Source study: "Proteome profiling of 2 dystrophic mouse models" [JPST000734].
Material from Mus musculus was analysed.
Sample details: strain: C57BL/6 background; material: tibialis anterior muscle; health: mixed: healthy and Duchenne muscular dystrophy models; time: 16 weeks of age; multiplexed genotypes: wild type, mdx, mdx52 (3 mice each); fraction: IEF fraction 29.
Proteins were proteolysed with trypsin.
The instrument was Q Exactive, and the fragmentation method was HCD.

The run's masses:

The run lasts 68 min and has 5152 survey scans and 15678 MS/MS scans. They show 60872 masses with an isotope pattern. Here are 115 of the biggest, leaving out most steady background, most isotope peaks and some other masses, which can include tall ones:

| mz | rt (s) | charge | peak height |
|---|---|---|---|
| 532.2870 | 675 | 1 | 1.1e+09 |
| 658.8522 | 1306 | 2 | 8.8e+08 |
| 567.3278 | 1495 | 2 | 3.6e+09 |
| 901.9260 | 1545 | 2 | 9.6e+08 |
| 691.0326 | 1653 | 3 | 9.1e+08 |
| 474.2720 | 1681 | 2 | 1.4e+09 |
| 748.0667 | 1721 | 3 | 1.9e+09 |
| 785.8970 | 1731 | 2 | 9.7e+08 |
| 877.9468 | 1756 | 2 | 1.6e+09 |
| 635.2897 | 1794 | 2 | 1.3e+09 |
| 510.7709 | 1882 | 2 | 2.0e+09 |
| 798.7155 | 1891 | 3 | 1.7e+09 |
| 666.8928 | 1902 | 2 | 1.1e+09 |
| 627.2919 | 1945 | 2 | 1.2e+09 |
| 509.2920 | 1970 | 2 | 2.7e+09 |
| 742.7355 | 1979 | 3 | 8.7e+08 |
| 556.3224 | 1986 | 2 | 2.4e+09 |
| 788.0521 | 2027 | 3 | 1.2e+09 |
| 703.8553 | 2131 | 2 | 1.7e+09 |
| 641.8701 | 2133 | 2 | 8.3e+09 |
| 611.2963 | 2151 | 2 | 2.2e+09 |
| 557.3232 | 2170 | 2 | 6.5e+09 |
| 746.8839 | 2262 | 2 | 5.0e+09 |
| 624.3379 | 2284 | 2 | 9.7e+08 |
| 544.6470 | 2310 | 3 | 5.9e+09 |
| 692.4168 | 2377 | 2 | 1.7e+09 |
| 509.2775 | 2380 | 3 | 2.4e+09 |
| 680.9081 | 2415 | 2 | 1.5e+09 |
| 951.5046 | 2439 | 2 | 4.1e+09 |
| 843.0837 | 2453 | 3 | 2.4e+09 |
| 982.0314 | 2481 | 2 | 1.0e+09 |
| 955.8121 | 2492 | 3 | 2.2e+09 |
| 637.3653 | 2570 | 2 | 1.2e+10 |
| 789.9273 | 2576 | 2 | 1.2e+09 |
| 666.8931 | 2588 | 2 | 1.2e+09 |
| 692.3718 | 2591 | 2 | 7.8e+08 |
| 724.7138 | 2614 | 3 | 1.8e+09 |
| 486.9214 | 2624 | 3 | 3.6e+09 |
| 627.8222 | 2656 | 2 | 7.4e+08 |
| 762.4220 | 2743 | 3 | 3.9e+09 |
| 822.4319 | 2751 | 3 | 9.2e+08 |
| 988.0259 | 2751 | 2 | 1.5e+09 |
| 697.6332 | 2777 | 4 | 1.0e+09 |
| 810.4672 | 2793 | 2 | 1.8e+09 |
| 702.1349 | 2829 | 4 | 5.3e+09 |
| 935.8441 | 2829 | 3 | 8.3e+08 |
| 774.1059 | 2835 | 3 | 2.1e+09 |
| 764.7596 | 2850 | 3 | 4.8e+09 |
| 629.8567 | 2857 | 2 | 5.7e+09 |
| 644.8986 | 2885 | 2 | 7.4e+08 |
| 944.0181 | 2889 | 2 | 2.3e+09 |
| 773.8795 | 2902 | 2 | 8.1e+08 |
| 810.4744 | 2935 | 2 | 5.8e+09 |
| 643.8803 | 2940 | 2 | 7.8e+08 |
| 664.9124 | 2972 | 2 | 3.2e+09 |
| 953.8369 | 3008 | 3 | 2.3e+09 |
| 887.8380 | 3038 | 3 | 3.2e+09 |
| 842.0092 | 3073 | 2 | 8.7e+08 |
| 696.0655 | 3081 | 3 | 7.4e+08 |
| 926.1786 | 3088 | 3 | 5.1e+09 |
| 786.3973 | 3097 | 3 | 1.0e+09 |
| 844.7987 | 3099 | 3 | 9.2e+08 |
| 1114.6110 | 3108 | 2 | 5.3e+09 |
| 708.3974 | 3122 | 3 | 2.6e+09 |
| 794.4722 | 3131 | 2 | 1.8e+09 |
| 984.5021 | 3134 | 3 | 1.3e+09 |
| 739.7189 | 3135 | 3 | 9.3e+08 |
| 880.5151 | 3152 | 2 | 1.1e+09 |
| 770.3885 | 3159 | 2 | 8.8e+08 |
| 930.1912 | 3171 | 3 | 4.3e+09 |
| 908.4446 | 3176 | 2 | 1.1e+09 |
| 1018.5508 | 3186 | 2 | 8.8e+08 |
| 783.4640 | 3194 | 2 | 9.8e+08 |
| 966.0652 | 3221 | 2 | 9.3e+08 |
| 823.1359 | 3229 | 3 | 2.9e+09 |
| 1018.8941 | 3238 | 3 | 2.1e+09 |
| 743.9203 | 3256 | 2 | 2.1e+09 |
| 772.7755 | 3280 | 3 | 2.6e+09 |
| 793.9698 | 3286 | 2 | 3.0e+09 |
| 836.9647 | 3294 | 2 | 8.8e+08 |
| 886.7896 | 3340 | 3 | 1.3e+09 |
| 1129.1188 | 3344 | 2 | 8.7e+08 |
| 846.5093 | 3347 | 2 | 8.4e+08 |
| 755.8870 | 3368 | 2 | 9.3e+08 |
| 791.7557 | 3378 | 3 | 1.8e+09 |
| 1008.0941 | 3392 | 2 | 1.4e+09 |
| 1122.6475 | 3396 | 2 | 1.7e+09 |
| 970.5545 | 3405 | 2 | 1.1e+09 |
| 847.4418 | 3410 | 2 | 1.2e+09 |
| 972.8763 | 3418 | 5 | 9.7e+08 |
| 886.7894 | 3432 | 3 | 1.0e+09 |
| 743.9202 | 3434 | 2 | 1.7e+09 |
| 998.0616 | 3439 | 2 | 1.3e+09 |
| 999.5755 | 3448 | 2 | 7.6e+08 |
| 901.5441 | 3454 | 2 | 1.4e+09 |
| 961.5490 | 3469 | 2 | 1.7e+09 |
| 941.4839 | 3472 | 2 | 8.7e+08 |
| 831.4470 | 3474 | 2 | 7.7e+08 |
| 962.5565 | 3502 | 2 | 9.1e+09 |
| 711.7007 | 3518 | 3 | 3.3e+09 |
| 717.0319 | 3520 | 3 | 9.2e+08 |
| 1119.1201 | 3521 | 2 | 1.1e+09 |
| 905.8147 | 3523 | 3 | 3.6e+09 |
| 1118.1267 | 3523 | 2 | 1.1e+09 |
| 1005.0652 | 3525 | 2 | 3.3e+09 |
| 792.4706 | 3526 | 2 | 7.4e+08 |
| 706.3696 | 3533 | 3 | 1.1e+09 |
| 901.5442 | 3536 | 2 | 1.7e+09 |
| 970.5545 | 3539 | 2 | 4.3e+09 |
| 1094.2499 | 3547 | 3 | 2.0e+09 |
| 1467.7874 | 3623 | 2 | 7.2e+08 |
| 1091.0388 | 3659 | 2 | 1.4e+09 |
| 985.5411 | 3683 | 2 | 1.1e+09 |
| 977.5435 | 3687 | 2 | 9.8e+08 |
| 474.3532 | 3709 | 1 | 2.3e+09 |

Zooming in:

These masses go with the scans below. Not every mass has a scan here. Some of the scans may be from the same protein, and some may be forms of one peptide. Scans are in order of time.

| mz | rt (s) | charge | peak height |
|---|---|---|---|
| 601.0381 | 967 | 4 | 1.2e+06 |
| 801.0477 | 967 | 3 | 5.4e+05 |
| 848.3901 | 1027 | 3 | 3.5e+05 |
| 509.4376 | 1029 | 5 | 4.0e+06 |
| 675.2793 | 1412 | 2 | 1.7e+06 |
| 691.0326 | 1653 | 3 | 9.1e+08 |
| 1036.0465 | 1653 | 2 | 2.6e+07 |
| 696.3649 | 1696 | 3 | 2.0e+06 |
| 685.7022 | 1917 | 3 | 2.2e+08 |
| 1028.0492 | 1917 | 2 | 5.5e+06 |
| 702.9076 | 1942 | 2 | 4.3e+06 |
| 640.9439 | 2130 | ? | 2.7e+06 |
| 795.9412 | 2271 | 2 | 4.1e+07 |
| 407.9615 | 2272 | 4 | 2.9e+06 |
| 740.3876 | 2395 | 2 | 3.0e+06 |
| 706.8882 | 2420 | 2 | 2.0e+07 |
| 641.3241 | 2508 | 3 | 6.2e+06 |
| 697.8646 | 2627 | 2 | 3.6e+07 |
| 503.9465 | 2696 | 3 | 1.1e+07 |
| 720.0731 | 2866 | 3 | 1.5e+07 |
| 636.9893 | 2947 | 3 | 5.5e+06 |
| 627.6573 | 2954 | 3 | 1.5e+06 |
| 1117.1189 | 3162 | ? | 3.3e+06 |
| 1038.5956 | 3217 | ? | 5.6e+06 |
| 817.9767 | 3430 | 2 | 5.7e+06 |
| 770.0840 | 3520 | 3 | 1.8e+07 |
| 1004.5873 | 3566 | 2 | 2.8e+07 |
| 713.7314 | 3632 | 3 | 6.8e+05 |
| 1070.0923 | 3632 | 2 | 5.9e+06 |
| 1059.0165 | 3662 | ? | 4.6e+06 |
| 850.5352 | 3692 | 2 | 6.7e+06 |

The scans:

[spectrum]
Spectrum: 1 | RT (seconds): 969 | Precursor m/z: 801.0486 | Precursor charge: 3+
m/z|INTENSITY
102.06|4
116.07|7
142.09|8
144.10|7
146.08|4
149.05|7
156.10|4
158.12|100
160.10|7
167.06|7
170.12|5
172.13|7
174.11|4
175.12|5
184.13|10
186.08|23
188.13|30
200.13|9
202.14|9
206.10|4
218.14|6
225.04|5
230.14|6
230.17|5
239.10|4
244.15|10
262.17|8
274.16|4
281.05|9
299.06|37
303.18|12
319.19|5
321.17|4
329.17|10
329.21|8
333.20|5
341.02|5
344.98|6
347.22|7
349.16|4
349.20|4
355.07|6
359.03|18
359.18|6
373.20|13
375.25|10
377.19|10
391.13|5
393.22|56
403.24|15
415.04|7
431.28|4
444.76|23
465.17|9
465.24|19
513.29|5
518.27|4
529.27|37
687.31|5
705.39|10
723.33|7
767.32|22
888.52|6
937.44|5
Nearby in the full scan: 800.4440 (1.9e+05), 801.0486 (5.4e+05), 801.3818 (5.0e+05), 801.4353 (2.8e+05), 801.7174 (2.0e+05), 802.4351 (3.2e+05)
What each peak is:
- 175.12: y1
- 303.18: y2
- 529.27: y4
- 888.52: b4
- 444.76: b4++
- 513.29: b5++
- 102.06: immonium E
- 230.17: cleaved tag
Putative peptide: (+229.16)-K(+229.16)EGDHSSQEGDEDPEQR
P(correct): 90%
From: Histidine rich calcium binding protein (Hrc, G5E8J6)

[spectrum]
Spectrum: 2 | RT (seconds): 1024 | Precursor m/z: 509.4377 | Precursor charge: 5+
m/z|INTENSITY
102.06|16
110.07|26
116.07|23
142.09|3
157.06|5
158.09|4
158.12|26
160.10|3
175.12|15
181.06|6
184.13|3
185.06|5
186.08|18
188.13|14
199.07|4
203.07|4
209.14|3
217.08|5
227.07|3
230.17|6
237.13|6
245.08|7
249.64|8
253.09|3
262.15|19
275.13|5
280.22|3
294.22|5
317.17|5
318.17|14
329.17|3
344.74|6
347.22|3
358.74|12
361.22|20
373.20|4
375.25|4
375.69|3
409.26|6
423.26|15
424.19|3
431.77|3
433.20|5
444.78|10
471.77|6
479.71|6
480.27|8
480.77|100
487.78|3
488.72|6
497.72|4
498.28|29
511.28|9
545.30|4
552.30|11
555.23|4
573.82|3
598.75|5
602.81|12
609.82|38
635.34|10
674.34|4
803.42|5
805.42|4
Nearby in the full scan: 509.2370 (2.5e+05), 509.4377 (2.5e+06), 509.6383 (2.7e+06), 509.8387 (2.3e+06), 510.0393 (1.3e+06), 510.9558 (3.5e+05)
What each peak is:
- 175.12: y1
- 262.15: y2
- 361.22: y3
- 498.28: y4
- 249.64: y4++
- 635.34: y5
- 318.17: y5++
- 375.69: y6++
- 433.20: y7++
- 497.72: y8++
- 555.23: y9++
- 598.75: y10++
- 294.22: b1++
- 358.74: b2++
- 423.26: b3++
- 480.77: b4++
- 552.30: b5++
- 609.82: b6++
- 674.34: b7++
- 158.09: y1-NH3
- 480.27: y4-H2O
- 424.19: y7-H2O++
- 488.72: y8-H2O++
- 471.77: b4-H2O++
- 185.06: internal SD-H2O
- 199.07: internal ES-H2O
- 203.07: internal SD
- 209.14: internal HV-CO
- 217.08: internal ES
- 227.07: internal ED-H2O
- 237.13: internal HV
- 245.08: internal ED
- 253.09: internal DH
- 275.13: internal HH
- 102.06: immonium E
- 110.07: immonium H
- 230.17: cleaved tag
Putative peptide: (+229.16)-K(+229.16)EEDE(+14.02)DESDEDDHHVSR
P(correct): 50%
Runners-up: (+229.16)-K(+229.16)EEDEDE(+14.02)SDEDDHHVSR, probability 25%; (+229.16)-K(+229.16)EEDED(+14.02)ESDEDDHHVSR, probability 10%; anything else, probability 15%
These differ only in where the modification sits.
From: Histidine rich calcium binding protein (Hrc, G5E8J6), if the peptide is right

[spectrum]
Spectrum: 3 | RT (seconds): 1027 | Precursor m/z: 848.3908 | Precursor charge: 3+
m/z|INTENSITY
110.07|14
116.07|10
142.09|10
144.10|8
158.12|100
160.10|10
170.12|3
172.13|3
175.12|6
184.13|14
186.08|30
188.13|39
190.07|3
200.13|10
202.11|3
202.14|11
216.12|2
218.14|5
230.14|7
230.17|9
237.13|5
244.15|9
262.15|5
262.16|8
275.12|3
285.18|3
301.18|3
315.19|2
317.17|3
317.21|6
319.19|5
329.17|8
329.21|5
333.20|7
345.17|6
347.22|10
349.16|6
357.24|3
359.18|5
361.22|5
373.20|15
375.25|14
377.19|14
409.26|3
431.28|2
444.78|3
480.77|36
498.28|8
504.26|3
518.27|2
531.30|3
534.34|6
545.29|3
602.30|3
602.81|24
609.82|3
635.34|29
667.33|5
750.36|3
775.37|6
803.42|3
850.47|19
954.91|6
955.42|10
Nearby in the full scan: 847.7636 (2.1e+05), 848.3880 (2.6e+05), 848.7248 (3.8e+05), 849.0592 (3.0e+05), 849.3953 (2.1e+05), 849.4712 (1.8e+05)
What each peak is: -
Putative peptide: unassigned

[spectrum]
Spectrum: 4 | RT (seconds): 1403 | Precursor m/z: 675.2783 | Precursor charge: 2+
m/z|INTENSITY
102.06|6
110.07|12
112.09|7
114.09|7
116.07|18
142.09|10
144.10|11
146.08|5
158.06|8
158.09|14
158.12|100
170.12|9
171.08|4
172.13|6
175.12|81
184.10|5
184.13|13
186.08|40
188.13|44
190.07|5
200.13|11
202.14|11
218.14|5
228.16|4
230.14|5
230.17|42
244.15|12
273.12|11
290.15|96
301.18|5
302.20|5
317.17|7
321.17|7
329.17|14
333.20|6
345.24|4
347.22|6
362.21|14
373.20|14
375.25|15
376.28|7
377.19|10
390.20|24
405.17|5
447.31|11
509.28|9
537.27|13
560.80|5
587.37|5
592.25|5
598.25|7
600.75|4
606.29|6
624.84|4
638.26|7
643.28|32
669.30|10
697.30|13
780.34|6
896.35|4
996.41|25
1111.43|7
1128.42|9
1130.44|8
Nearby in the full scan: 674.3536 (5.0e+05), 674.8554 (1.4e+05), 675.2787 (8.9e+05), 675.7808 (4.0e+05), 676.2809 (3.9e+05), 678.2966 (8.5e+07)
What each peak is:
- 175.12: y1
- 290.15: y2
- 405.17: y3
- 390.20: b1
- 537.27: b2
- 697.30: b3
- 158.09: y1-NH3
- 273.12: y2-NH3
- 896.35: y7-CH4SO
- 780.34: b4-CH4SO
- 996.41: b6-CH4SO
- 362.21: a1
- 509.28: a2
- 669.30: a3
- 643.28: p-CH4SO++
- 112.09: immonium R-NH3
- 230.17: cleaved tag
Putative peptide: (+229.16)-C(+57.02)FC(+57.02)M(+15.99)TDDR
P(correct): 99%
From: Ankyrin-3 (Ank3, G5E8K5)

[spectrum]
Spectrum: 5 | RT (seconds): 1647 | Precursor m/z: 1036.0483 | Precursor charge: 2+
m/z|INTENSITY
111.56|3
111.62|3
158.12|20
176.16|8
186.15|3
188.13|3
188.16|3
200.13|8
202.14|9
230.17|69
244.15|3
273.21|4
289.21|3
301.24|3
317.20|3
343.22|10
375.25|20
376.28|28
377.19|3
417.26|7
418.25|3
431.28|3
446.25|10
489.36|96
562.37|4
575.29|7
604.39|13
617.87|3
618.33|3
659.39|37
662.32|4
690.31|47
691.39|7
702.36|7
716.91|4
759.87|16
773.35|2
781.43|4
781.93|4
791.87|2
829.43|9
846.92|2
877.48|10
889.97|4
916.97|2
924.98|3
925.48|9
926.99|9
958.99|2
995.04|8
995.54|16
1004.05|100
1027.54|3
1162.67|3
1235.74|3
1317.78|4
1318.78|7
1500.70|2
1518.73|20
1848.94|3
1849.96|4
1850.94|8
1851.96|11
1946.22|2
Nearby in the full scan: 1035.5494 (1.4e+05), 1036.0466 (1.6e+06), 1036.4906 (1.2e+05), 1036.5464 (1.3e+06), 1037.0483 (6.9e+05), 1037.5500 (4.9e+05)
What each peak is:
- 376.28: y1
- 489.36: y2
- 604.39: y3
- 877.48: y6
- 617.87: y7++
- 691.39: y8++
- 317.20: b1
- 446.25: b2
- 575.29: b3
- 690.31: b4
- 791.87: b10++
- 1317.78: y8-CH4SO
- 659.39: y8-CH4SO++
- 773.35: b5-CH4SO
- 1518.73: b10-CH4SO
- 289.21: a1
- 418.25: a2
- 662.32: a4
- 1004.05: p-CH4SO++
- 1027.54: p-NH3++
- 230.17: cleaved tag
- 1318.78: y8-CH4SO isotope
Putative peptide: (+229.16)-SEEDM(+15.99)K(+229.16)GSEDLK(+229.16)
P(correct): 99%
From: Myoglobin (Mb, P04247)

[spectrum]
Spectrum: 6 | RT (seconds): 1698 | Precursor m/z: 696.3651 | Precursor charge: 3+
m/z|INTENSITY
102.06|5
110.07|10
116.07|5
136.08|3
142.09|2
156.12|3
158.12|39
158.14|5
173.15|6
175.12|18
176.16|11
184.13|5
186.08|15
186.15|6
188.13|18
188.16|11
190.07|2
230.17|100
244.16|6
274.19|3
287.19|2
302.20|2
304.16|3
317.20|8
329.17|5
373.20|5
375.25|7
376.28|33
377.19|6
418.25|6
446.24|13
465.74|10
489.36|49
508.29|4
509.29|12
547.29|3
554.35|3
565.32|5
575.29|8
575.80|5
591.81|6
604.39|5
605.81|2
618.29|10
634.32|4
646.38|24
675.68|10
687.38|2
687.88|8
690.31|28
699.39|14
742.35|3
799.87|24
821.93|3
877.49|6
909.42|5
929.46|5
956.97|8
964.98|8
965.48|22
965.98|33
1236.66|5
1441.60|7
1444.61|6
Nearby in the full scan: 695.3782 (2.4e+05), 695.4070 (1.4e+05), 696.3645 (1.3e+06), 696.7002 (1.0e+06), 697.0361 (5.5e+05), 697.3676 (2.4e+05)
Against scan 5, the neutral mass is about 15.99 Da heavier. The peaks in common include scan 5's b1, b2, b3, b4, y1, y2, y3 and y6. Moved by the same mass, divided by the ion's charge: that scan's b10++ to 799.87, y8++ to 699.39.
What each peak is:
- 376.28: y1
- 489.36: y2
- 604.39: y3
- 877.49: y6
- 699.39: y8++
- 317.20: b1
- 446.24: b2
- 575.29: b3
- 690.31: b4
- 605.81: b6++
- 634.32: b7++
- 742.35: b9++
- 799.87: b10++
- 418.25: a2
- 547.29: a3
- 102.06: immonium E
- 230.17: cleaved tag
Putative peptide: (+229.16)-SEEDM(+31.99)K(+229.16)GSEDLK(+229.16)
P(correct): 90%
From: Myoglobin (Mb, P04247)

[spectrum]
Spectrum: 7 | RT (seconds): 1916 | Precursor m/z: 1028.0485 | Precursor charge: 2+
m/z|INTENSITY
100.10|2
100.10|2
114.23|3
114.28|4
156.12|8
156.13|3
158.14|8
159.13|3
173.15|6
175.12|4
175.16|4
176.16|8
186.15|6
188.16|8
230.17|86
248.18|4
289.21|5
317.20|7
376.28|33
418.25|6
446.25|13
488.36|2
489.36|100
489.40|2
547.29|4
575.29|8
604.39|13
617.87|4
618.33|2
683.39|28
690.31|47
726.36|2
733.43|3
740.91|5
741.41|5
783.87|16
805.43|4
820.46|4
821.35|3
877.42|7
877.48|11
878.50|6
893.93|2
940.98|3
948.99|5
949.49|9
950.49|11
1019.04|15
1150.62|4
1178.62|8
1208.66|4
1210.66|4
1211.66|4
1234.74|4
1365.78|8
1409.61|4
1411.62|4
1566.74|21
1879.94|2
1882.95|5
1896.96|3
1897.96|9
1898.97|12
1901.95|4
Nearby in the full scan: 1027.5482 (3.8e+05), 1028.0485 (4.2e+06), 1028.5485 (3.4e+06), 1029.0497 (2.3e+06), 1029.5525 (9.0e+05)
Against scan 5, this peptide measures about 16.00 Da lighter. Shared peaks include scan 5's b2, b3, b4, y1, y2, y3, y6 and y7++. Shifted by that mass, divided by the ion's charge: scan 5's b10++ to 783.87, y8++ to 683.39.
What each peak is:
- 376.28: y1
- 489.36: y2
- 604.39: y3
- 733.43: y4
- 820.46: y5
- 877.48: y6
- 1234.74: y7
- 617.87: y7++
- 1365.78: y8
- 683.39: y8++
- 740.91: y9++
- 805.43: y10++
- 317.20: b1
- 446.25: b2
- 575.29: b3
- 690.31: b4
- 821.35: b5
- 1178.62: b6
- 726.36: b9++
- 1566.74: b10
- 783.87: b10++
- 289.21: a1
- 418.25: a2
- 547.29: a3
- 1150.62: a6
- 1019.04: p-H2O++
- 230.17: cleaved tag
- 741.41: y9++ isotope
Putative peptide: (+229.16)-SEEDMK(+229.16)GSEDLK(+229.16)
P(correct): 99%
From: Myoglobin (Mb, P04247)

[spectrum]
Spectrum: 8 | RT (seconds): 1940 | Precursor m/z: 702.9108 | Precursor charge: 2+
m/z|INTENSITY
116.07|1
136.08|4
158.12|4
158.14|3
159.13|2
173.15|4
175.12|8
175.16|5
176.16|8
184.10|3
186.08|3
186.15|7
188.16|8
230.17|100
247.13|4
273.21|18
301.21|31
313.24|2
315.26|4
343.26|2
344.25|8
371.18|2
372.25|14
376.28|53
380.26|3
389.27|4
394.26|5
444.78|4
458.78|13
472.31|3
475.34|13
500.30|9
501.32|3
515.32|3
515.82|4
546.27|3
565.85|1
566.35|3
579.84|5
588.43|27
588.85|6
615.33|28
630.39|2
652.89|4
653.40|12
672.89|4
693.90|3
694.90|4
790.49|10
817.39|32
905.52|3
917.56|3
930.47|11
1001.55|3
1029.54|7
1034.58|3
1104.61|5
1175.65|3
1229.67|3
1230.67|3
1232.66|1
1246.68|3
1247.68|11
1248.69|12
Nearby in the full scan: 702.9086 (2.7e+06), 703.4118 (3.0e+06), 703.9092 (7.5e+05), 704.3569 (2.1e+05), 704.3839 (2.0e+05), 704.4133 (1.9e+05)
What each peak is:
- 376.28: y1
- 475.34: y2
- 588.43: y3
- 790.49: y5
- 905.52: y6
- 1104.61: y8
- 301.21: b1
- 372.25: b2
- 500.30: b3
- 615.33: b4
- 817.39: b6
- 930.47: b7
- 1029.54: b8
- 273.21: a1
- 344.25: a2
- 472.31: a3
- 1001.55: a8
- 693.90: p-H2O++
- 230.17: cleaved tag
Putative peptide: (+229.16)-AAQDSDLVK(+229.16)
P(correct): 99%
From: Torsin-1A-interacting protein 1 (Tor1aip1, Q921T2)

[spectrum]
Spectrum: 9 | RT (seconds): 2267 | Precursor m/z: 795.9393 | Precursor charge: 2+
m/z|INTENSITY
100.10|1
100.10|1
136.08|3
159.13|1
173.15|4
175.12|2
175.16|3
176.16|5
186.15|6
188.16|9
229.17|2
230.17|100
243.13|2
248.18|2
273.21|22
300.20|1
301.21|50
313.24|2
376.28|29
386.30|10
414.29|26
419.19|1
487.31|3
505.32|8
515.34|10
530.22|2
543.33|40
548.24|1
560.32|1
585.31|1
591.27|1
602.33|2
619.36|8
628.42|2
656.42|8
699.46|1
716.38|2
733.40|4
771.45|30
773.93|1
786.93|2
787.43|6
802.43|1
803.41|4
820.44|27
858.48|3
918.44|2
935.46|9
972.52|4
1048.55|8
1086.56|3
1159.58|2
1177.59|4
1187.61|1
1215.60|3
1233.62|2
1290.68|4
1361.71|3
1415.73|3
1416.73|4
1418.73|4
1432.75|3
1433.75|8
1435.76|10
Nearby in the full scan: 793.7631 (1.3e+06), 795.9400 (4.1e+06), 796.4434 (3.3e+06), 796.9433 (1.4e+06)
What each peak is:
- 376.28: y1
- 505.32: y2
- 619.36: y3
- 733.40: y4
- 820.44: y5
- 935.46: y6
- 1048.55: y7
- 1177.59: y8
- 1290.68: y9
- 301.21: b1
- 414.29: b2
- 543.33: b3
- 656.42: b4
- 771.45: b5
- 858.48: b6
- 972.52: b7
- 1086.56: b8
- 1215.60: b9
- 487.31: y2-H2O
- 602.33: y3-NH3
- 716.38: y4-NH3
- 802.43: y5-H2O
- 803.41: y5-NH3
- 918.44: y6-NH3
- 1159.58: y8-H2O
- 273.21: a1
- 386.30: a2
- 515.34: a3
- 628.42: a4
- 1187.61: a9
- 786.93: p-H2O++
- 787.43: p-NH3++
- 243.13: internal LE
- 230.17: cleaved tag
Putative peptide: (+229.16)-ALELDSNNEK(+229.16)
P(correct): 99%
From: Peptidyl-prolyl cis-trans isomerase FKBP4 (Fkbp4, P30416)

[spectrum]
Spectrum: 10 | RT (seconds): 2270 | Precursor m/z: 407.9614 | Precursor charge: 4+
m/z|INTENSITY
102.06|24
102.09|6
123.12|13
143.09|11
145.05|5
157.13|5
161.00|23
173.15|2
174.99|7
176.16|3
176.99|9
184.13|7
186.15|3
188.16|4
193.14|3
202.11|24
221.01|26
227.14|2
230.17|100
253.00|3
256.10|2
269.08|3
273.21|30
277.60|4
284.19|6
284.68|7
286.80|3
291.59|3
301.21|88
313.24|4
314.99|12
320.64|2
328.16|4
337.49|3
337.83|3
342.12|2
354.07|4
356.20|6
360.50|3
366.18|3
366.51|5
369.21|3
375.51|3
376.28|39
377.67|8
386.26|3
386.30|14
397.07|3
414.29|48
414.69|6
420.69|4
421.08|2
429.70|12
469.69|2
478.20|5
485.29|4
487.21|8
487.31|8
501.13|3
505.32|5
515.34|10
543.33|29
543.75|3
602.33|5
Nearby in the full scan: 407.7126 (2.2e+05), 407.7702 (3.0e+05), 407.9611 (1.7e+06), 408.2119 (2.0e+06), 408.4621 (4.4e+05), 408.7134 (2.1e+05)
Against scan 9, the neutral mass is about 37.95 Da heavier. The peaks in common include that scan's b1, b2, b3 and y1.
What each peak is:
- 376.28: y1
- 429.70: y5++
- 487.21: y6++
- 543.75: y7++
- 301.21: b1
- 414.29: b2
- 543.33: b3
- 320.64: y3-NH3++
- 377.67: y4-NH3++
- 420.69: y5-H2O++
- 478.20: y6-H2O++
- 273.21: a1
- 386.30: a2
- 515.34: a3
- 102.06: immonium E
- 230.17: cleaved tag
Putative peptide: (+229.16)-ALELDSNNEK(+229.16) with a calcium ion in place of two protons (+37.947 Da) (unlocalised)
P(correct): 90%
From: Peptidyl-prolyl cis-trans isomerase FKBP4 (Fkbp4, P30416)

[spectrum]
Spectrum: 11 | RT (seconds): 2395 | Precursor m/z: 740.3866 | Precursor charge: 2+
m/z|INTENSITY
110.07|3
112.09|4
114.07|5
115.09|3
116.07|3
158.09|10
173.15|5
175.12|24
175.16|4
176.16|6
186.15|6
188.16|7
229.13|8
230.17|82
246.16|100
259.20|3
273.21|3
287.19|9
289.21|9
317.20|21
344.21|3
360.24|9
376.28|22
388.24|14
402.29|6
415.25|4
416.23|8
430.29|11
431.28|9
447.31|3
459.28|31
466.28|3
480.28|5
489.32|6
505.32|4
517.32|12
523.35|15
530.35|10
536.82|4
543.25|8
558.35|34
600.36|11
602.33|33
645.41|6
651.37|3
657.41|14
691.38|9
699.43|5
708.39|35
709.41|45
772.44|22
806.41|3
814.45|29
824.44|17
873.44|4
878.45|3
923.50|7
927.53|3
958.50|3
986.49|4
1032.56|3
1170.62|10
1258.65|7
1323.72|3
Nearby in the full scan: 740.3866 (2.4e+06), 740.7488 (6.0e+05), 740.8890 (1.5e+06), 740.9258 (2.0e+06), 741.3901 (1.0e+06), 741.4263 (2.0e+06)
What each peak is:
- 175.12: y1
- 246.16: y2
- 602.33: y5
- 317.20: b1
- 430.29: b2
- 517.32: b3
- 878.45: b6
- 158.09: y1-NH3
- 229.13: y2-NH3
- 986.49: y9-CH4SO
- 600.36: b4-CH4SO
- 699.43: b5-CH4SO
- 814.45: b6-CH4SO
- 927.53: b7-CH4SO
- 1170.62: b9-CH4SO
- 289.21: a1
- 402.29: a2
- 489.32: a3
- 708.39: p-CH4SO++
- 112.09: immonium R-NH3
- 230.17: cleaved tag
Putative peptide: (+229.16)-SLSM(+15.99)VDLQDAR
P(correct): 98%
From: Disabled homolog 2-interacting protein (Dab2ip, Q3UHC7)

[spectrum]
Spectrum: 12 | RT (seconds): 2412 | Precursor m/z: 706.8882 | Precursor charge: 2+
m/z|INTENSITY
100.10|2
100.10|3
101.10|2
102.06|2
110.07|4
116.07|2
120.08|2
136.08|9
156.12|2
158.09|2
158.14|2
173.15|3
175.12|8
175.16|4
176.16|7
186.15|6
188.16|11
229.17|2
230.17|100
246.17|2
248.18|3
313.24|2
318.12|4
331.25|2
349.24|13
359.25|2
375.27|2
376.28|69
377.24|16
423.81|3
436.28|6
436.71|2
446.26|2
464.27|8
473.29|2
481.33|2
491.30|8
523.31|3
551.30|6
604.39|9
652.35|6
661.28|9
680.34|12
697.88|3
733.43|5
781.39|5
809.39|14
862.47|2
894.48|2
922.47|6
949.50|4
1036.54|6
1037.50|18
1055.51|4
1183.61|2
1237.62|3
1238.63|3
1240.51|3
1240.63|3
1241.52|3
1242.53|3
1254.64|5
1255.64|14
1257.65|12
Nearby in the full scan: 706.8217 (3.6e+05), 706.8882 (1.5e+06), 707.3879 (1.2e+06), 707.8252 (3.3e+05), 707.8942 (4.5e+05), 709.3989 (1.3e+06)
What each peak is:
- 376.28: y1
- 491.30: y2
- 604.39: y3
- 733.43: y4
- 862.47: y5
- 949.50: y6
- 1036.54: y7
- 377.24: b1
- 464.27: b2
- 551.30: b3
- 680.34: b4
- 809.39: b5
- 922.47: b6
- 1037.50: b7
- 359.25: y1-NH3
- 473.29: y2-H2O
- 446.26: b2-H2O
- 349.24: a1
- 436.28: a2
- 523.31: a3
- 652.35: a4
- 781.39: a5
- 894.48: a6
- 697.88: p-H2O++
- 102.06: immonium E
- 120.08: immonium F
- 230.17: cleaved tag
Putative peptide: (+229.16)-FSSEELDK(+229.16)
P(correct): 99%
From: Alpha-2-macroglobulin receptor-associated protein (Lrpap1, P55302)

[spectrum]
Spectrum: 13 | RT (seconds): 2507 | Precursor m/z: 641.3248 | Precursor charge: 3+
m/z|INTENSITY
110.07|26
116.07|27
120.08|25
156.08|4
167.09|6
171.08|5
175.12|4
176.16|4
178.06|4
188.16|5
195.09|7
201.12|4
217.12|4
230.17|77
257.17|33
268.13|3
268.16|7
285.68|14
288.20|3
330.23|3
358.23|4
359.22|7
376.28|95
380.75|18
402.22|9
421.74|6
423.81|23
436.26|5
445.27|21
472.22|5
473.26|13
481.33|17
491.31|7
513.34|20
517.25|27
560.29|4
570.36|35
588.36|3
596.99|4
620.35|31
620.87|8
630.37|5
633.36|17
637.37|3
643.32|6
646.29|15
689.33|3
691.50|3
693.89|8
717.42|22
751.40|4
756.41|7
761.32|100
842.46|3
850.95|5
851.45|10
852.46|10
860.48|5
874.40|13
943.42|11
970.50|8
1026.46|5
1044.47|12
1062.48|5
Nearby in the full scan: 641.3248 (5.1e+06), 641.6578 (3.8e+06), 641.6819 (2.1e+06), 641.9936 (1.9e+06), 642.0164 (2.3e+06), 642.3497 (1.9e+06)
What each peak is:
- 376.28: y1
- 513.34: y2
- 257.17: y2++
- 570.36: y3
- 285.68: y3++
- 717.42: y4
- 359.22: y4++
- 860.48: y5
- 402.22: b2
- 517.25: b3
- 646.29: b4
- 761.32: b5
- 874.40: b6
- 1062.48: b8
- 421.74: y5-H2O++
- 943.42: b7-H2O
- 1044.47: b8-H2O
- 167.09: internal GH-CO
- 195.09: internal GH
- 201.12: internal IS
- 110.07: immonium H
- 120.08: immonium F
- 230.17: cleaved tag
Putative peptide: (+229.16)-GDDEDISTE(+14.02)FGHK(+229.16)
P(correct): 90%
From: Histidine rich calcium binding protein (Hrc, G5E8J6)

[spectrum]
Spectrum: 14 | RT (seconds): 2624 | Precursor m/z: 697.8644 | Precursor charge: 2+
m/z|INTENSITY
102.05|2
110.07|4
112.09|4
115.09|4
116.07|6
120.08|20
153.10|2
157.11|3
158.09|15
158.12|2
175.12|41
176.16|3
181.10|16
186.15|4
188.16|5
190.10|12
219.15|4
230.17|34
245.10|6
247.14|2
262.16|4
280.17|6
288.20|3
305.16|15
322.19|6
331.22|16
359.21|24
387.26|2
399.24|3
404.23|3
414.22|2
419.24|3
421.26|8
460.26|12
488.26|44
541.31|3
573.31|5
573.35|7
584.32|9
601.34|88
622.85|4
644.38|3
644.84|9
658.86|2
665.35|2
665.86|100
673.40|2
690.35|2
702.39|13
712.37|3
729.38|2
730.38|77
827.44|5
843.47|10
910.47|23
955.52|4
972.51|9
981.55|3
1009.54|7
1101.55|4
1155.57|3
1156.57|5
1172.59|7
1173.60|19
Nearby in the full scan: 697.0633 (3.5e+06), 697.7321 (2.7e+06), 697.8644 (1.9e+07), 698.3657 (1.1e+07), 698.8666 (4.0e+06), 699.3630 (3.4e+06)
What each peak is:
- 175.12: y1
- 322.19: y2
- 421.26: y3
- 359.21: b1
- 488.26: b2
- 601.34: b3
- 730.38: b4
- 827.44: b5
- 157.11: y1-H2O
- 158.09: y1-NH3
- 305.16: y2-NH3
- 404.23: y3-NH3
- 843.47: y7-CH4SO
- 972.51: y8-CH4SO
- 712.37: b4-H2O
- 910.47: b6-CH4SO
- 1009.54: b7-CH4SO
- 331.22: a1
- 460.26: a2
- 702.39: a4
- 665.86: p-CH4SO++
- 219.15: internal VF-CO
- 245.10: internal PM(+15.99)
- 247.14: internal VF
- 102.05: immonium E
- 112.09: immonium R-NH3
- 120.08: immonium F
- 230.17: cleaved tag
Putative peptide: (+229.16)-EELEPM(+15.99)VFR
P(correct): 99%
From: Prolyl endopeptidase (Prep, Q9QUR6)

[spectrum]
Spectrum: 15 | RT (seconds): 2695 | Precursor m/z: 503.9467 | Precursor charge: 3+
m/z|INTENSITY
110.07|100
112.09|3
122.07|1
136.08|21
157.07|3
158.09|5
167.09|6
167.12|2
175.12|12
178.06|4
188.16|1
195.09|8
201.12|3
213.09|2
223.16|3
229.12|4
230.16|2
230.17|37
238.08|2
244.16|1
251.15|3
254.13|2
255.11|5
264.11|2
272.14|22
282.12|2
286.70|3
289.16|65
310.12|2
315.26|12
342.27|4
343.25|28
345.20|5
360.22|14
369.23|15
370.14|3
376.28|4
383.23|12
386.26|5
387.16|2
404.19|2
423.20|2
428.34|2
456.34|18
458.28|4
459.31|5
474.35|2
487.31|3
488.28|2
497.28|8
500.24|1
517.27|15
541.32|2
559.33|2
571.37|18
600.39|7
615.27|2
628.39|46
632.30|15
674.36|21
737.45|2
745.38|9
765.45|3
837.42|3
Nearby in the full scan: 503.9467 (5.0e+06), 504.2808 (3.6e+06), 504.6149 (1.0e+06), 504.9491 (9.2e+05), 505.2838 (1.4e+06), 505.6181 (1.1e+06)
What each peak is:
- 175.12: y1
- 289.16: y2
- 404.19: y3
- 517.27: y4
- 632.30: y5
- 745.38: y6
- 343.25: b1
- 456.34: b2
- 571.37: b3
- 628.39: b4
- 765.45: b5
- 383.23: b5++
- 497.28: b7++
- 158.09: y1-NH3
- 272.14: y2-NH3
- 387.16: y3-NH3
- 500.24: y4-NH3
- 615.27: y5-NH3
- 488.28: b7-H2O++
- 315.26: a1
- 428.34: a2
- 600.39: a4
- 737.45: a5
- 167.09: internal GH-CO
- 195.09: internal GH
- 201.12: internal IN(+0.98)-CO
- 223.16: internal HL-CO
- 229.12: internal IN(+0.98)
- 251.15: internal HL
- 310.12: internal N(+0.98)GH
- 423.20: internal IN(+0.98)GH
- 110.07: immonium H
- 112.09: immonium R-NH3
- 230.17: cleaved tag
Putative peptide: (+229.16)-IIN(+0.98)GHLDLDNR
P(correct): 99%
From: E3 UFM1-protein ligase 1 (Ufl1, Q8CCJ3)

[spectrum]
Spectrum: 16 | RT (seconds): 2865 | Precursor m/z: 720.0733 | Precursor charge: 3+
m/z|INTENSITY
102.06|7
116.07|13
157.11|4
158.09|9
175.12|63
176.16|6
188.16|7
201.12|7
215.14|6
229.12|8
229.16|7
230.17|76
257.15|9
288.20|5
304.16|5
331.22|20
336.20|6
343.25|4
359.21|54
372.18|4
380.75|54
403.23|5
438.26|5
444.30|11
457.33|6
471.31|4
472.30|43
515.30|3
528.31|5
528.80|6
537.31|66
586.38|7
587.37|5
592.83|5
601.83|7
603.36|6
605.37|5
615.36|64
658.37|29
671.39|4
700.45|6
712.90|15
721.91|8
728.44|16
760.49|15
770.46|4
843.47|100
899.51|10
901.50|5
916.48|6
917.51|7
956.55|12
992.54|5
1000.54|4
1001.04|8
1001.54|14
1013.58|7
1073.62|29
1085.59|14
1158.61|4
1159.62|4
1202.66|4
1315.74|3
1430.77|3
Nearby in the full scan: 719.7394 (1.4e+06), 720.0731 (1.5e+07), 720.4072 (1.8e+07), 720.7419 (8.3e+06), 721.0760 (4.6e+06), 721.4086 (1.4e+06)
What each peak is:
- 175.12: y1
- 304.16: y2
- 403.23: y3
- 760.49: y4
- 380.75: y4++
- 438.26: y5++
- 1073.62: y7
- 537.31: y7++
- 1202.66: y8
- 601.83: y8++
- 1315.74: y9
- 658.37: y9++
- 1430.77: y10
- 359.21: b1
- 472.30: b2
- 615.36: b3
- 728.44: b4
- 843.47: b5
- 956.55: b6
- 1085.59: b7
- 157.11: y1-H2O
- 158.09: y1-NH3
- 528.31: y7-H2O++
- 528.80: y7-NH3++
- 592.83: y8-H2O++
- 331.22: a1
- 444.30: a2
- 587.37: a3
- 700.45: a4
- 201.12: internal ID-CO
- 229.12: internal ID
- 229.16: internal IE(+14.02)-CO
- 257.15: internal IE(+14.02)
- 372.18: internal E(+14.02)ID
- 457.33: internal K(+229.16)V
- 586.38: internal K(+229.16)VE
- 671.39: internal PTDK(+229.16)
- 770.46: internal PTDK(+229.16)V
- 899.51: internal PTDK(+229.16)VE
- 102.06: immonium E
- 230.17: cleaved tag
Putative peptide: (+229.16)-EIE(+14.02)IDIEPTDK(+229.16)VER
P(correct): 90%
From: Ubiquitin-like protein NEDD8 (Nedd8, P29595)

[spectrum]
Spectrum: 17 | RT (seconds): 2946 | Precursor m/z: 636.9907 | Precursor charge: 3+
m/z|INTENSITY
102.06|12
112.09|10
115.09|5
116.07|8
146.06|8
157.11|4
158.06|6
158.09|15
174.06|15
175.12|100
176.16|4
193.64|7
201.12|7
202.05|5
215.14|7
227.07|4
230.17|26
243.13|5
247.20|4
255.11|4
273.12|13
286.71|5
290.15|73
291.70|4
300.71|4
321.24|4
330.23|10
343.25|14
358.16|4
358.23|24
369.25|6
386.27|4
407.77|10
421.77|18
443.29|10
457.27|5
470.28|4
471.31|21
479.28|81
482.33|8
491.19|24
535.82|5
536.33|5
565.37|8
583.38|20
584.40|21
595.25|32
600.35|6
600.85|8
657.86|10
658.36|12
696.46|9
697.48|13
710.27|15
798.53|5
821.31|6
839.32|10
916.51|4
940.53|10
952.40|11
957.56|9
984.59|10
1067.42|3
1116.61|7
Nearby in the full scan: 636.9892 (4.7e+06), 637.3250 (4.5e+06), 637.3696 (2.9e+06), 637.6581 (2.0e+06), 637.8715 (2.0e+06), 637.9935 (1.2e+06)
What each peak is:
- 175.12: y1
- 290.15: y2
- 595.25: y4
- 710.27: y5
- 839.32: y6
- 952.40: y7
- 1067.42: y8
- 386.27: b1
- 193.64: b1++
- 300.71: b3++
- 421.77: b5++
- 957.56: b6
- 479.28: b6++
- 535.82: b7++
- 600.35: b8++
- 657.86: b9++
- 157.11: y1-H2O
- 158.09: y1-NH3
- 273.12: y2-NH3
- 491.19: y3-NH3
- 821.31: y6-H2O
- 482.33: b2-NH3
- 583.38: b3-NH3
- 291.70: b3-H2O++
- 696.46: b4-NH3
- 940.53: b6-NH3
- 470.28: b6-H2O++
- 215.14: internal LT
- 243.13: internal LE
- 358.16: internal LED
- 457.27: internal LTLE
- 102.06: immonium E
- 112.09: immonium R-NH3
- 230.17: cleaved tag
- 536.33: b7++ isotope
- 600.85: b8++ isotope
- 658.36: b9++ isotope
Putative peptide: (+229.16)-RLTLEDLEDSW(+31.99)DR
P(correct): 90%
From: Pre-mRNA-processing-splicing factor 8 (Prpf8, Q99PV0)

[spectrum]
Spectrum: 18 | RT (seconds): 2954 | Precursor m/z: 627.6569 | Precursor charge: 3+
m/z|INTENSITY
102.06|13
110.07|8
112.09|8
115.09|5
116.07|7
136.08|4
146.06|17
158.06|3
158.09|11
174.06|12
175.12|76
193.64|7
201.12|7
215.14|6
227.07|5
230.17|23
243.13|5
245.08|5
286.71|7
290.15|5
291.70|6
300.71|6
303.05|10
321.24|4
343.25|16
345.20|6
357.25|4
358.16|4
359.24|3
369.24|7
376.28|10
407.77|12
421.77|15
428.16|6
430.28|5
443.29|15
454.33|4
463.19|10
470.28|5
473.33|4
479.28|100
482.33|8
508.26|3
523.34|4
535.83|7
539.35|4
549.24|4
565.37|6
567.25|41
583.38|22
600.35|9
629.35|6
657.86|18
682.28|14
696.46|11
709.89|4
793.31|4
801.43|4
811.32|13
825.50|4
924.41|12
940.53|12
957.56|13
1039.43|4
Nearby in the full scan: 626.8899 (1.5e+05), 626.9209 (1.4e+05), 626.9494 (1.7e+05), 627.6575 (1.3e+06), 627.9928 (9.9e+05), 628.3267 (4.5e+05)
Against scan 17, this peptide measures about 28.00 Da lighter. Recurring here: scan 17's b5++, b6, b6++, b7++, b8++, b9++, y1 and y2. Shifted by that mass: that scan's y4 to 567.25, y5 to 682.28, y6 to 811.32, y7 to 924.41, y8 to 1039.43.
What each peak is:
- 175.12: y1
- 290.15: y2
- 567.25: y4
- 682.28: y5
- 811.32: y6
- 924.41: y7
- 1039.43: y8
- 193.64: b1++
- 300.71: b3++
- 357.25: b4++
- 421.77: b5++
- 957.56: b6
- 479.28: b6++
- 535.83: b7++
- 600.35: b8++
- 657.86: b9++
- 158.09: y1-NH3
- 463.19: y3-NH3
- 549.24: y4-H2O
- 793.31: y6-H2O
- 482.33: b2-NH3
- 583.38: b3-NH3
- 291.70: b3-H2O++
- 696.46: b4-NH3
- 825.50: b5-NH3
- 940.53: b6-NH3
- 470.28: b6-H2O++
- 215.14: internal LT
- 227.07: internal ED-H2O
- 243.13: internal LE
- 245.08: internal ED
- 358.16: internal LED
- 102.06: immonium E
- 112.09: immonium R-NH3
- 230.17: cleaved tag
Putative peptide: (+229.16)-RLTLEDLEDSW(+3.99)DR
P(correct): 90%
From: Pre-mRNA-processing-splicing factor 8 (Prpf8, Q99PV0)

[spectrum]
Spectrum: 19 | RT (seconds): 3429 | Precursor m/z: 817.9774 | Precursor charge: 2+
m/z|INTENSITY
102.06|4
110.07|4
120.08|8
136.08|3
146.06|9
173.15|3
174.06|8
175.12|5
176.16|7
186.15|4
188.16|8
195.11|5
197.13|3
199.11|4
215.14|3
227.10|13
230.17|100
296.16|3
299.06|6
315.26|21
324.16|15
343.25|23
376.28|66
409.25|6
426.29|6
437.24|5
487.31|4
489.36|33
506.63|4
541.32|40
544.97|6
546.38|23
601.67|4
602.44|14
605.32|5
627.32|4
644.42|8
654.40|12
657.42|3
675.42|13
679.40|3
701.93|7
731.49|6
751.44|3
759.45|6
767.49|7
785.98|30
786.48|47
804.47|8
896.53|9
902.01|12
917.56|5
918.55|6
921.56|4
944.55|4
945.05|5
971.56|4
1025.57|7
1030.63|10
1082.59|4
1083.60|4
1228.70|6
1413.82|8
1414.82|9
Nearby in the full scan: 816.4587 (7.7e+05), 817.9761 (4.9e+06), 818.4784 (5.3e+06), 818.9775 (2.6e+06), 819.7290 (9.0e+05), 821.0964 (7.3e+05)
What each peak is:
- 376.28: y1
- 489.36: y2
- 546.38: y3
- 675.42: y4
- 804.47: y5
- 917.56: y6
- 1030.63: y7
- 343.25: b1
- 605.32: b3
- 657.42: y4-H2O
- 1228.70: y9-CH4SO
- 426.29: b2-CH4SO
- 541.32: b3-CH4SO
- 654.40: b4-CH4SO
- 767.49: b5-CH4SO
- 896.53: b6-CH4SO
- 1025.57: b7-CH4SO
- 1082.59: b8-CH4SO
- 315.26: a1
- 785.98: p-CH4SO++
- 102.06: immonium E
- 230.17: cleaved tag
- 786.48: p-CH4SO++ isotope
- 918.55: y6 isotope
- 1083.60: b8-CH4SO isotope
Putative peptide: (+229.16)-LM(+15.99)DLLEEGLK(+229.16)
P(correct): 99%
From: Arginine--tRNA ligase, cytoplasmic (Rars1, Q9D0I9)

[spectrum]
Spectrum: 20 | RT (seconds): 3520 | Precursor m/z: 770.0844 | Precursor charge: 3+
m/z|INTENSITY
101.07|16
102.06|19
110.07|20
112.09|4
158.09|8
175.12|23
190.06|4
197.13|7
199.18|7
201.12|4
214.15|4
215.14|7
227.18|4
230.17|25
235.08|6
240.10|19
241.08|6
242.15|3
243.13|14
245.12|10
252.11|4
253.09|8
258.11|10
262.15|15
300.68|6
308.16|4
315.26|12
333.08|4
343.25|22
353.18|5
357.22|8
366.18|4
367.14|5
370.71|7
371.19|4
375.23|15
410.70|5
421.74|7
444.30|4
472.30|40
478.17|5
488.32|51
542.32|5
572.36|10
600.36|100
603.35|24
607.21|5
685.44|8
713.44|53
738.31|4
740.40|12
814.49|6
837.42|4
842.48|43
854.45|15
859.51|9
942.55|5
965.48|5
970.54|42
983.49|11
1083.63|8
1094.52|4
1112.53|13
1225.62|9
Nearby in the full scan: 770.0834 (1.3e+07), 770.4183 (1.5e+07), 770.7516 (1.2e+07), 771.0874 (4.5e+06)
What each peak is:
- 175.12: y1
- 262.15: y2
- 375.23: y3
- 488.32: y4
- 603.35: y5
- 740.40: y6
- 370.71: y6++
- 854.45: y7
- 983.49: y8
- 1112.53: y9
- 1225.62: y10
- 343.25: b1
- 472.30: b2
- 600.36: b3
- 713.44: b4
- 842.48: b5
- 970.54: b6
- 1083.63: b7
- 158.09: y1-NH3
- 245.12: y2-NH3
- 357.22: y3-H2O
- 837.42: y7-NH3
- 965.48: y8-H2O
- 1094.52: y9-H2O
- 315.26: a1
- 444.30: a2
- 572.36: a3
- 685.44: a4
- 814.49: a5
- 942.55: a6
- 199.18: internal LL-CO
- 201.12: internal IS
- 214.15: internal QL-CO
- 215.14: internal LE-CO
- 227.18: internal LL
- 240.10: internal EQ-H2O
- 242.15: internal QL
- 243.13: internal LE
- 252.11: internal NH
- 253.09: internal HD
- 258.11: internal EQ
- 353.18: internal EQL-H2O
- 366.18: internal HDI
- 367.14: internal NHD
- 371.19: internal EQL
- 101.07: immonium Q
- 102.06: immonium E
- 110.07: immonium H
- 112.09: immonium R-NH3
- 230.17: cleaved tag
Putative peptide: (+229.16)-IEQLEQLLEENHDIISR
P(correct): 99%
From: Alpha-mannosidase 2x (Man2a2, Q8BRK9)

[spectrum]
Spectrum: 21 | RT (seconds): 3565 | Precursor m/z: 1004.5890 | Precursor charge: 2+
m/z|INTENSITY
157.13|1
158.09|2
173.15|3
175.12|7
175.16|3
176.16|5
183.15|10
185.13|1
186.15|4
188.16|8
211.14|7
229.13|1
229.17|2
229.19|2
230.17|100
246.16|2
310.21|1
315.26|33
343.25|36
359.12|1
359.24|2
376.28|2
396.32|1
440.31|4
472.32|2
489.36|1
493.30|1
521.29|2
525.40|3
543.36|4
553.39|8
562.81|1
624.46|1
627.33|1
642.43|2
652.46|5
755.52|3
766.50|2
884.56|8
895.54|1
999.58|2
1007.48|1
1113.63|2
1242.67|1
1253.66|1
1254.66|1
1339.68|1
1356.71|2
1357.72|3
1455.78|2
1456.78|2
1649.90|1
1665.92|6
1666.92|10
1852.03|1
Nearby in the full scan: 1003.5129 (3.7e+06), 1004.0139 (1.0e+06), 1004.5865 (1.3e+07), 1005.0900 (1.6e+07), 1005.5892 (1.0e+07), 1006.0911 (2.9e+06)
What each peak is:
- 175.12: y1
- 246.16: y2
- 359.24: y3
- 472.32: y4
- 543.36: y5
- 642.43: y6
- 755.52: y7
- 884.56: y8
- 999.58: y9
- 1113.63: y10
- 1242.67: y11
- 1356.71: y12
- 1455.78: y13
- 1665.92: y15
- 343.25: b1
- 440.31: b2
- 553.39: b3
- 652.46: b4
- 766.50: b5
- 895.54: b6
- 1253.66: b9
- 158.09: y1-NH3
- 229.13: y2-NH3
- 1339.68: y12-NH3
- 315.26: a1
- 525.40: a3
- 624.46: a4
- 157.13: internal AI-CO
- 183.15: internal PI-CO
- 185.13: internal AI
- 211.14: internal PI
- 310.21: internal PIV
- 359.12: internal END
- 230.17: cleaved tag
- 1254.66: b9 isotope
- 1357.72: y12 isotope
- 1456.78: y13 isotope
- 1666.92: y15 isotope
Putative peptide: (+229.16)-LPIVNENDELVAIIAR
P(correct): 99%
From: Inosine-5'-monophosphate dehydrogenase 2 (Impdh2, P24547)

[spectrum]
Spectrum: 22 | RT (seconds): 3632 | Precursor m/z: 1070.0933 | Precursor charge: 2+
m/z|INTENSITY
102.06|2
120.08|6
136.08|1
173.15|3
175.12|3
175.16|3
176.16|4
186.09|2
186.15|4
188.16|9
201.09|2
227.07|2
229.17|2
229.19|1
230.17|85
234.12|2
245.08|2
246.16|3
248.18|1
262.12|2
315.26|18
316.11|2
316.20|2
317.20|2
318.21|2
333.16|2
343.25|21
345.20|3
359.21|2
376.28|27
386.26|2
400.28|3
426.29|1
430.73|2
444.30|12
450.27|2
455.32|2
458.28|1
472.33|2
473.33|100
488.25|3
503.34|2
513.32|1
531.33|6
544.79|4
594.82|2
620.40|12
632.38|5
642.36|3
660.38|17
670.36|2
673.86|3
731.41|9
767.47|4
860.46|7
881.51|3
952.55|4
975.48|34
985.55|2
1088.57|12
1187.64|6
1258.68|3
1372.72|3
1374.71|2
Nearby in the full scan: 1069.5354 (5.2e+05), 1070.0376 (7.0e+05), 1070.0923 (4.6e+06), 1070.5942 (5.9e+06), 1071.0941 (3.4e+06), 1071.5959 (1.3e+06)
What each peak is:
- 376.28: y1
- 473.33: y2
- 620.40: y3
- 767.47: y4
- 881.51: y5
- 952.55: y6
- 343.25: b1
- 444.30: b2
- 531.33: b3
- 660.38: b4
- 731.41: b5
- 860.46: b6
- 975.48: b7
- 1088.57: b8
- 1187.64: b9
- 1258.68: b10
- 1372.72: b11
- 455.32: y2-H2O
- 426.29: b2-H2O
- 513.32: b3-H2O
- 642.36: b4-H2O
- 315.26: a1
- 503.34: a3
- 632.38: a4
- 186.09: internal AN
- 201.09: internal EA
- 227.07: internal ED-H2O
- 234.12: internal NF-CO
- 245.08: internal ED
- 262.12: internal NF
- 316.11: internal AED
- 333.16: internal ANF
- 102.06: immonium E
- 120.08: immonium F
- 230.17: cleaved tag
Putative peptide: (+229.16)-ITSEAEDLVANFFPK(+229.16)
P(correct): 99%
From: Proteasome activator complex subunit 3 (Psme3, P61290)

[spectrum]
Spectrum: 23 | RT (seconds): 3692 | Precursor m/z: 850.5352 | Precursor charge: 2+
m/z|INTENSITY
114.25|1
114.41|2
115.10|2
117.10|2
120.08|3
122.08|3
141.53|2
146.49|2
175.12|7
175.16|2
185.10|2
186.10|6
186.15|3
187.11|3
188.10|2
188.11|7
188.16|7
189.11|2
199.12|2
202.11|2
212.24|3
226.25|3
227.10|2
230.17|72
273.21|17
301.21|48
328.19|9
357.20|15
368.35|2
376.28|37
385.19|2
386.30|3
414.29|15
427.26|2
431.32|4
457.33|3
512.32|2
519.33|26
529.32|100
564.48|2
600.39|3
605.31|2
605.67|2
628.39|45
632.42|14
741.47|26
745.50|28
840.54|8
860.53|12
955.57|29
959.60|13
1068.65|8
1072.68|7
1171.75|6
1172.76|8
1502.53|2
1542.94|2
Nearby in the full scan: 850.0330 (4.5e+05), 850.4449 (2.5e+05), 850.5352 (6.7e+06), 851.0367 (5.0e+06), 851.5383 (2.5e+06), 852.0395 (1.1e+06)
What each peak is:
- 376.28: y1
- 519.33: y2
- 632.42: y3
- 745.50: y4
- 860.53: y5
- 959.60: y6
- 1072.68: y7
- 1171.75: y8
- 301.21: b1
- 414.29: b2
- 529.32: b3
- 628.39: b4
- 741.47: b5
- 840.54: b6
- 955.57: b7
- 1068.65: b8
- 273.21: a1
- 386.30: a2
- 600.39: a4
- 328.19: internal LDV
- 427.26: internal DVIV
- 230.17: cleaved tag
- 1172.76: y8 isotope
Putative peptide: (+229.16)-ALDVIVDLLE(+14.02)K(+229.16)
P(correct): 90%
From: Secernin-3 (Scrn3, Q3TMH2)

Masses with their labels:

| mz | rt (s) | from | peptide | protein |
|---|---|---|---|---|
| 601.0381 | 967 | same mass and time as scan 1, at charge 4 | (+229.16)-K(+229.16)EGDHSSQEGDEDPEQR | Hrc |
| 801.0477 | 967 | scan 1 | (+229.16)-K(+229.16)EGDHSSQEGDEDPEQR | Hrc |
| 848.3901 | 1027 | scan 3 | unassigned | - |
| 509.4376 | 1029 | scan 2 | (+229.16)-K(+229.16)EEDE(+14.02)DESDEDDHHVSR (only a guess) | Hrc, if the peptide is right |
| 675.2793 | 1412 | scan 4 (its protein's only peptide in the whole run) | (+229.16)-C(+57.02)FC(+57.02)M(+15.99)TDDR | Ank3 (rests on one peptide) |
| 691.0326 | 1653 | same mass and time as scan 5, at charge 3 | (+229.16)-SEEDM(+15.99)K(+229.16)GSEDLK(+229.16) | Mb |
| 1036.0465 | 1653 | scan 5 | (+229.16)-SEEDM(+15.99)K(+229.16)GSEDLK(+229.16) | Mb |
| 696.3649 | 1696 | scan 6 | (+229.16)-SEEDM(+31.99)K(+229.16)GSEDLK(+229.16) | Mb |
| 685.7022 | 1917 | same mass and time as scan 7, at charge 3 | (+229.16)-SEEDMK(+229.16)GSEDLK(+229.16) | Mb |
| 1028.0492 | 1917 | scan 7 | (+229.16)-SEEDMK(+229.16)GSEDLK(+229.16) | Mb |
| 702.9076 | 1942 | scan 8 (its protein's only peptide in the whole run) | (+229.16)-AAQDSDLVK(+229.16) | Tor1aip1 (rests on one peptide) |
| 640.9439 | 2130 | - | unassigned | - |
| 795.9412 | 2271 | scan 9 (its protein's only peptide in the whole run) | (+229.16)-ALELDSNNEK(+229.16) | Fkbp4 (rests on one peptide) |
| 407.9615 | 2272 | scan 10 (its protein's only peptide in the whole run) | (+229.16)-ALELDSNNEK(+229.16), carrying a calcium ion in place of two protons (+37.947 Da) at an undetermined site | Fkbp4 (rests on one peptide) |
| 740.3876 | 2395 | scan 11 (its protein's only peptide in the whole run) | (+229.16)-SLSM(+15.99)VDLQDAR | Dab2ip (rests on one peptide) |
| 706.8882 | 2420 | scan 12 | (+229.16)-FSSEELDK(+229.16) | Lrpap1 |
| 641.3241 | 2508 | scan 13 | (+229.16)-GDDEDISTE(+14.02)FGHK(+229.16) | Hrc |
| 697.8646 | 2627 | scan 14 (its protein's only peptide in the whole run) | (+229.16)-EELEPM(+15.99)VFR | Prep (rests on one peptide) |
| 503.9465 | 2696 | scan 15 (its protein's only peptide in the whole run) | (+229.16)-IIN(+0.98)GHLDLDNR | Ufl1 (rests on one peptide) |
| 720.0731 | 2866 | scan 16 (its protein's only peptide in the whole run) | (+229.16)-EIE(+14.02)IDIEPTDK(+229.16)VER | Nedd8 (rests on one peptide) |
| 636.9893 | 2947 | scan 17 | (+229.16)-RLTLEDLEDSW(+31.99)DR | Prpf8 |
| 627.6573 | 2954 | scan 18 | (+229.16)-RLTLEDLEDSW(+3.99)DR | Prpf8 |
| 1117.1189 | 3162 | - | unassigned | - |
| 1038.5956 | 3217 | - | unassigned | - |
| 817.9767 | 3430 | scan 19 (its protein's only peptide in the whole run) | (+229.16)-LM(+15.99)DLLEEGLK(+229.16) | Rars1 (rests on one peptide) |
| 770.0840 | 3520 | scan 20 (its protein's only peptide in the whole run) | (+229.16)-IEQLEQLLEENHDIISR | Man2a2 (rests on one peptide) |
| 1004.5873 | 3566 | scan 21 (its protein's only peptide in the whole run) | (+229.16)-LPIVNENDELVAIIAR | Impdh2 (rests on one peptide) |
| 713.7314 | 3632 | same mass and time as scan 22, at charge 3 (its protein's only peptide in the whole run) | (+229.16)-ITSEAEDLVANFFPK(+229.16) | Psme3 (rests on one peptide) |
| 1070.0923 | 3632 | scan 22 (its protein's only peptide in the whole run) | (+229.16)-ITSEAEDLVANFFPK(+229.16) | Psme3 (rests on one peptide) |
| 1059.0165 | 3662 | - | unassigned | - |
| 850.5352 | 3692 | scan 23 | (+229.16)-ALDVIVDLLE(+14.02)K(+229.16) | Scrn3 |

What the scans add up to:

- Scans 1 and 13: 2 peptides of Histidine rich calcium binding protein (Hrc, G5E8J6). These scans cover residues 468-480 and 522-538 of its 738 residues. Scan 2 may belong here too.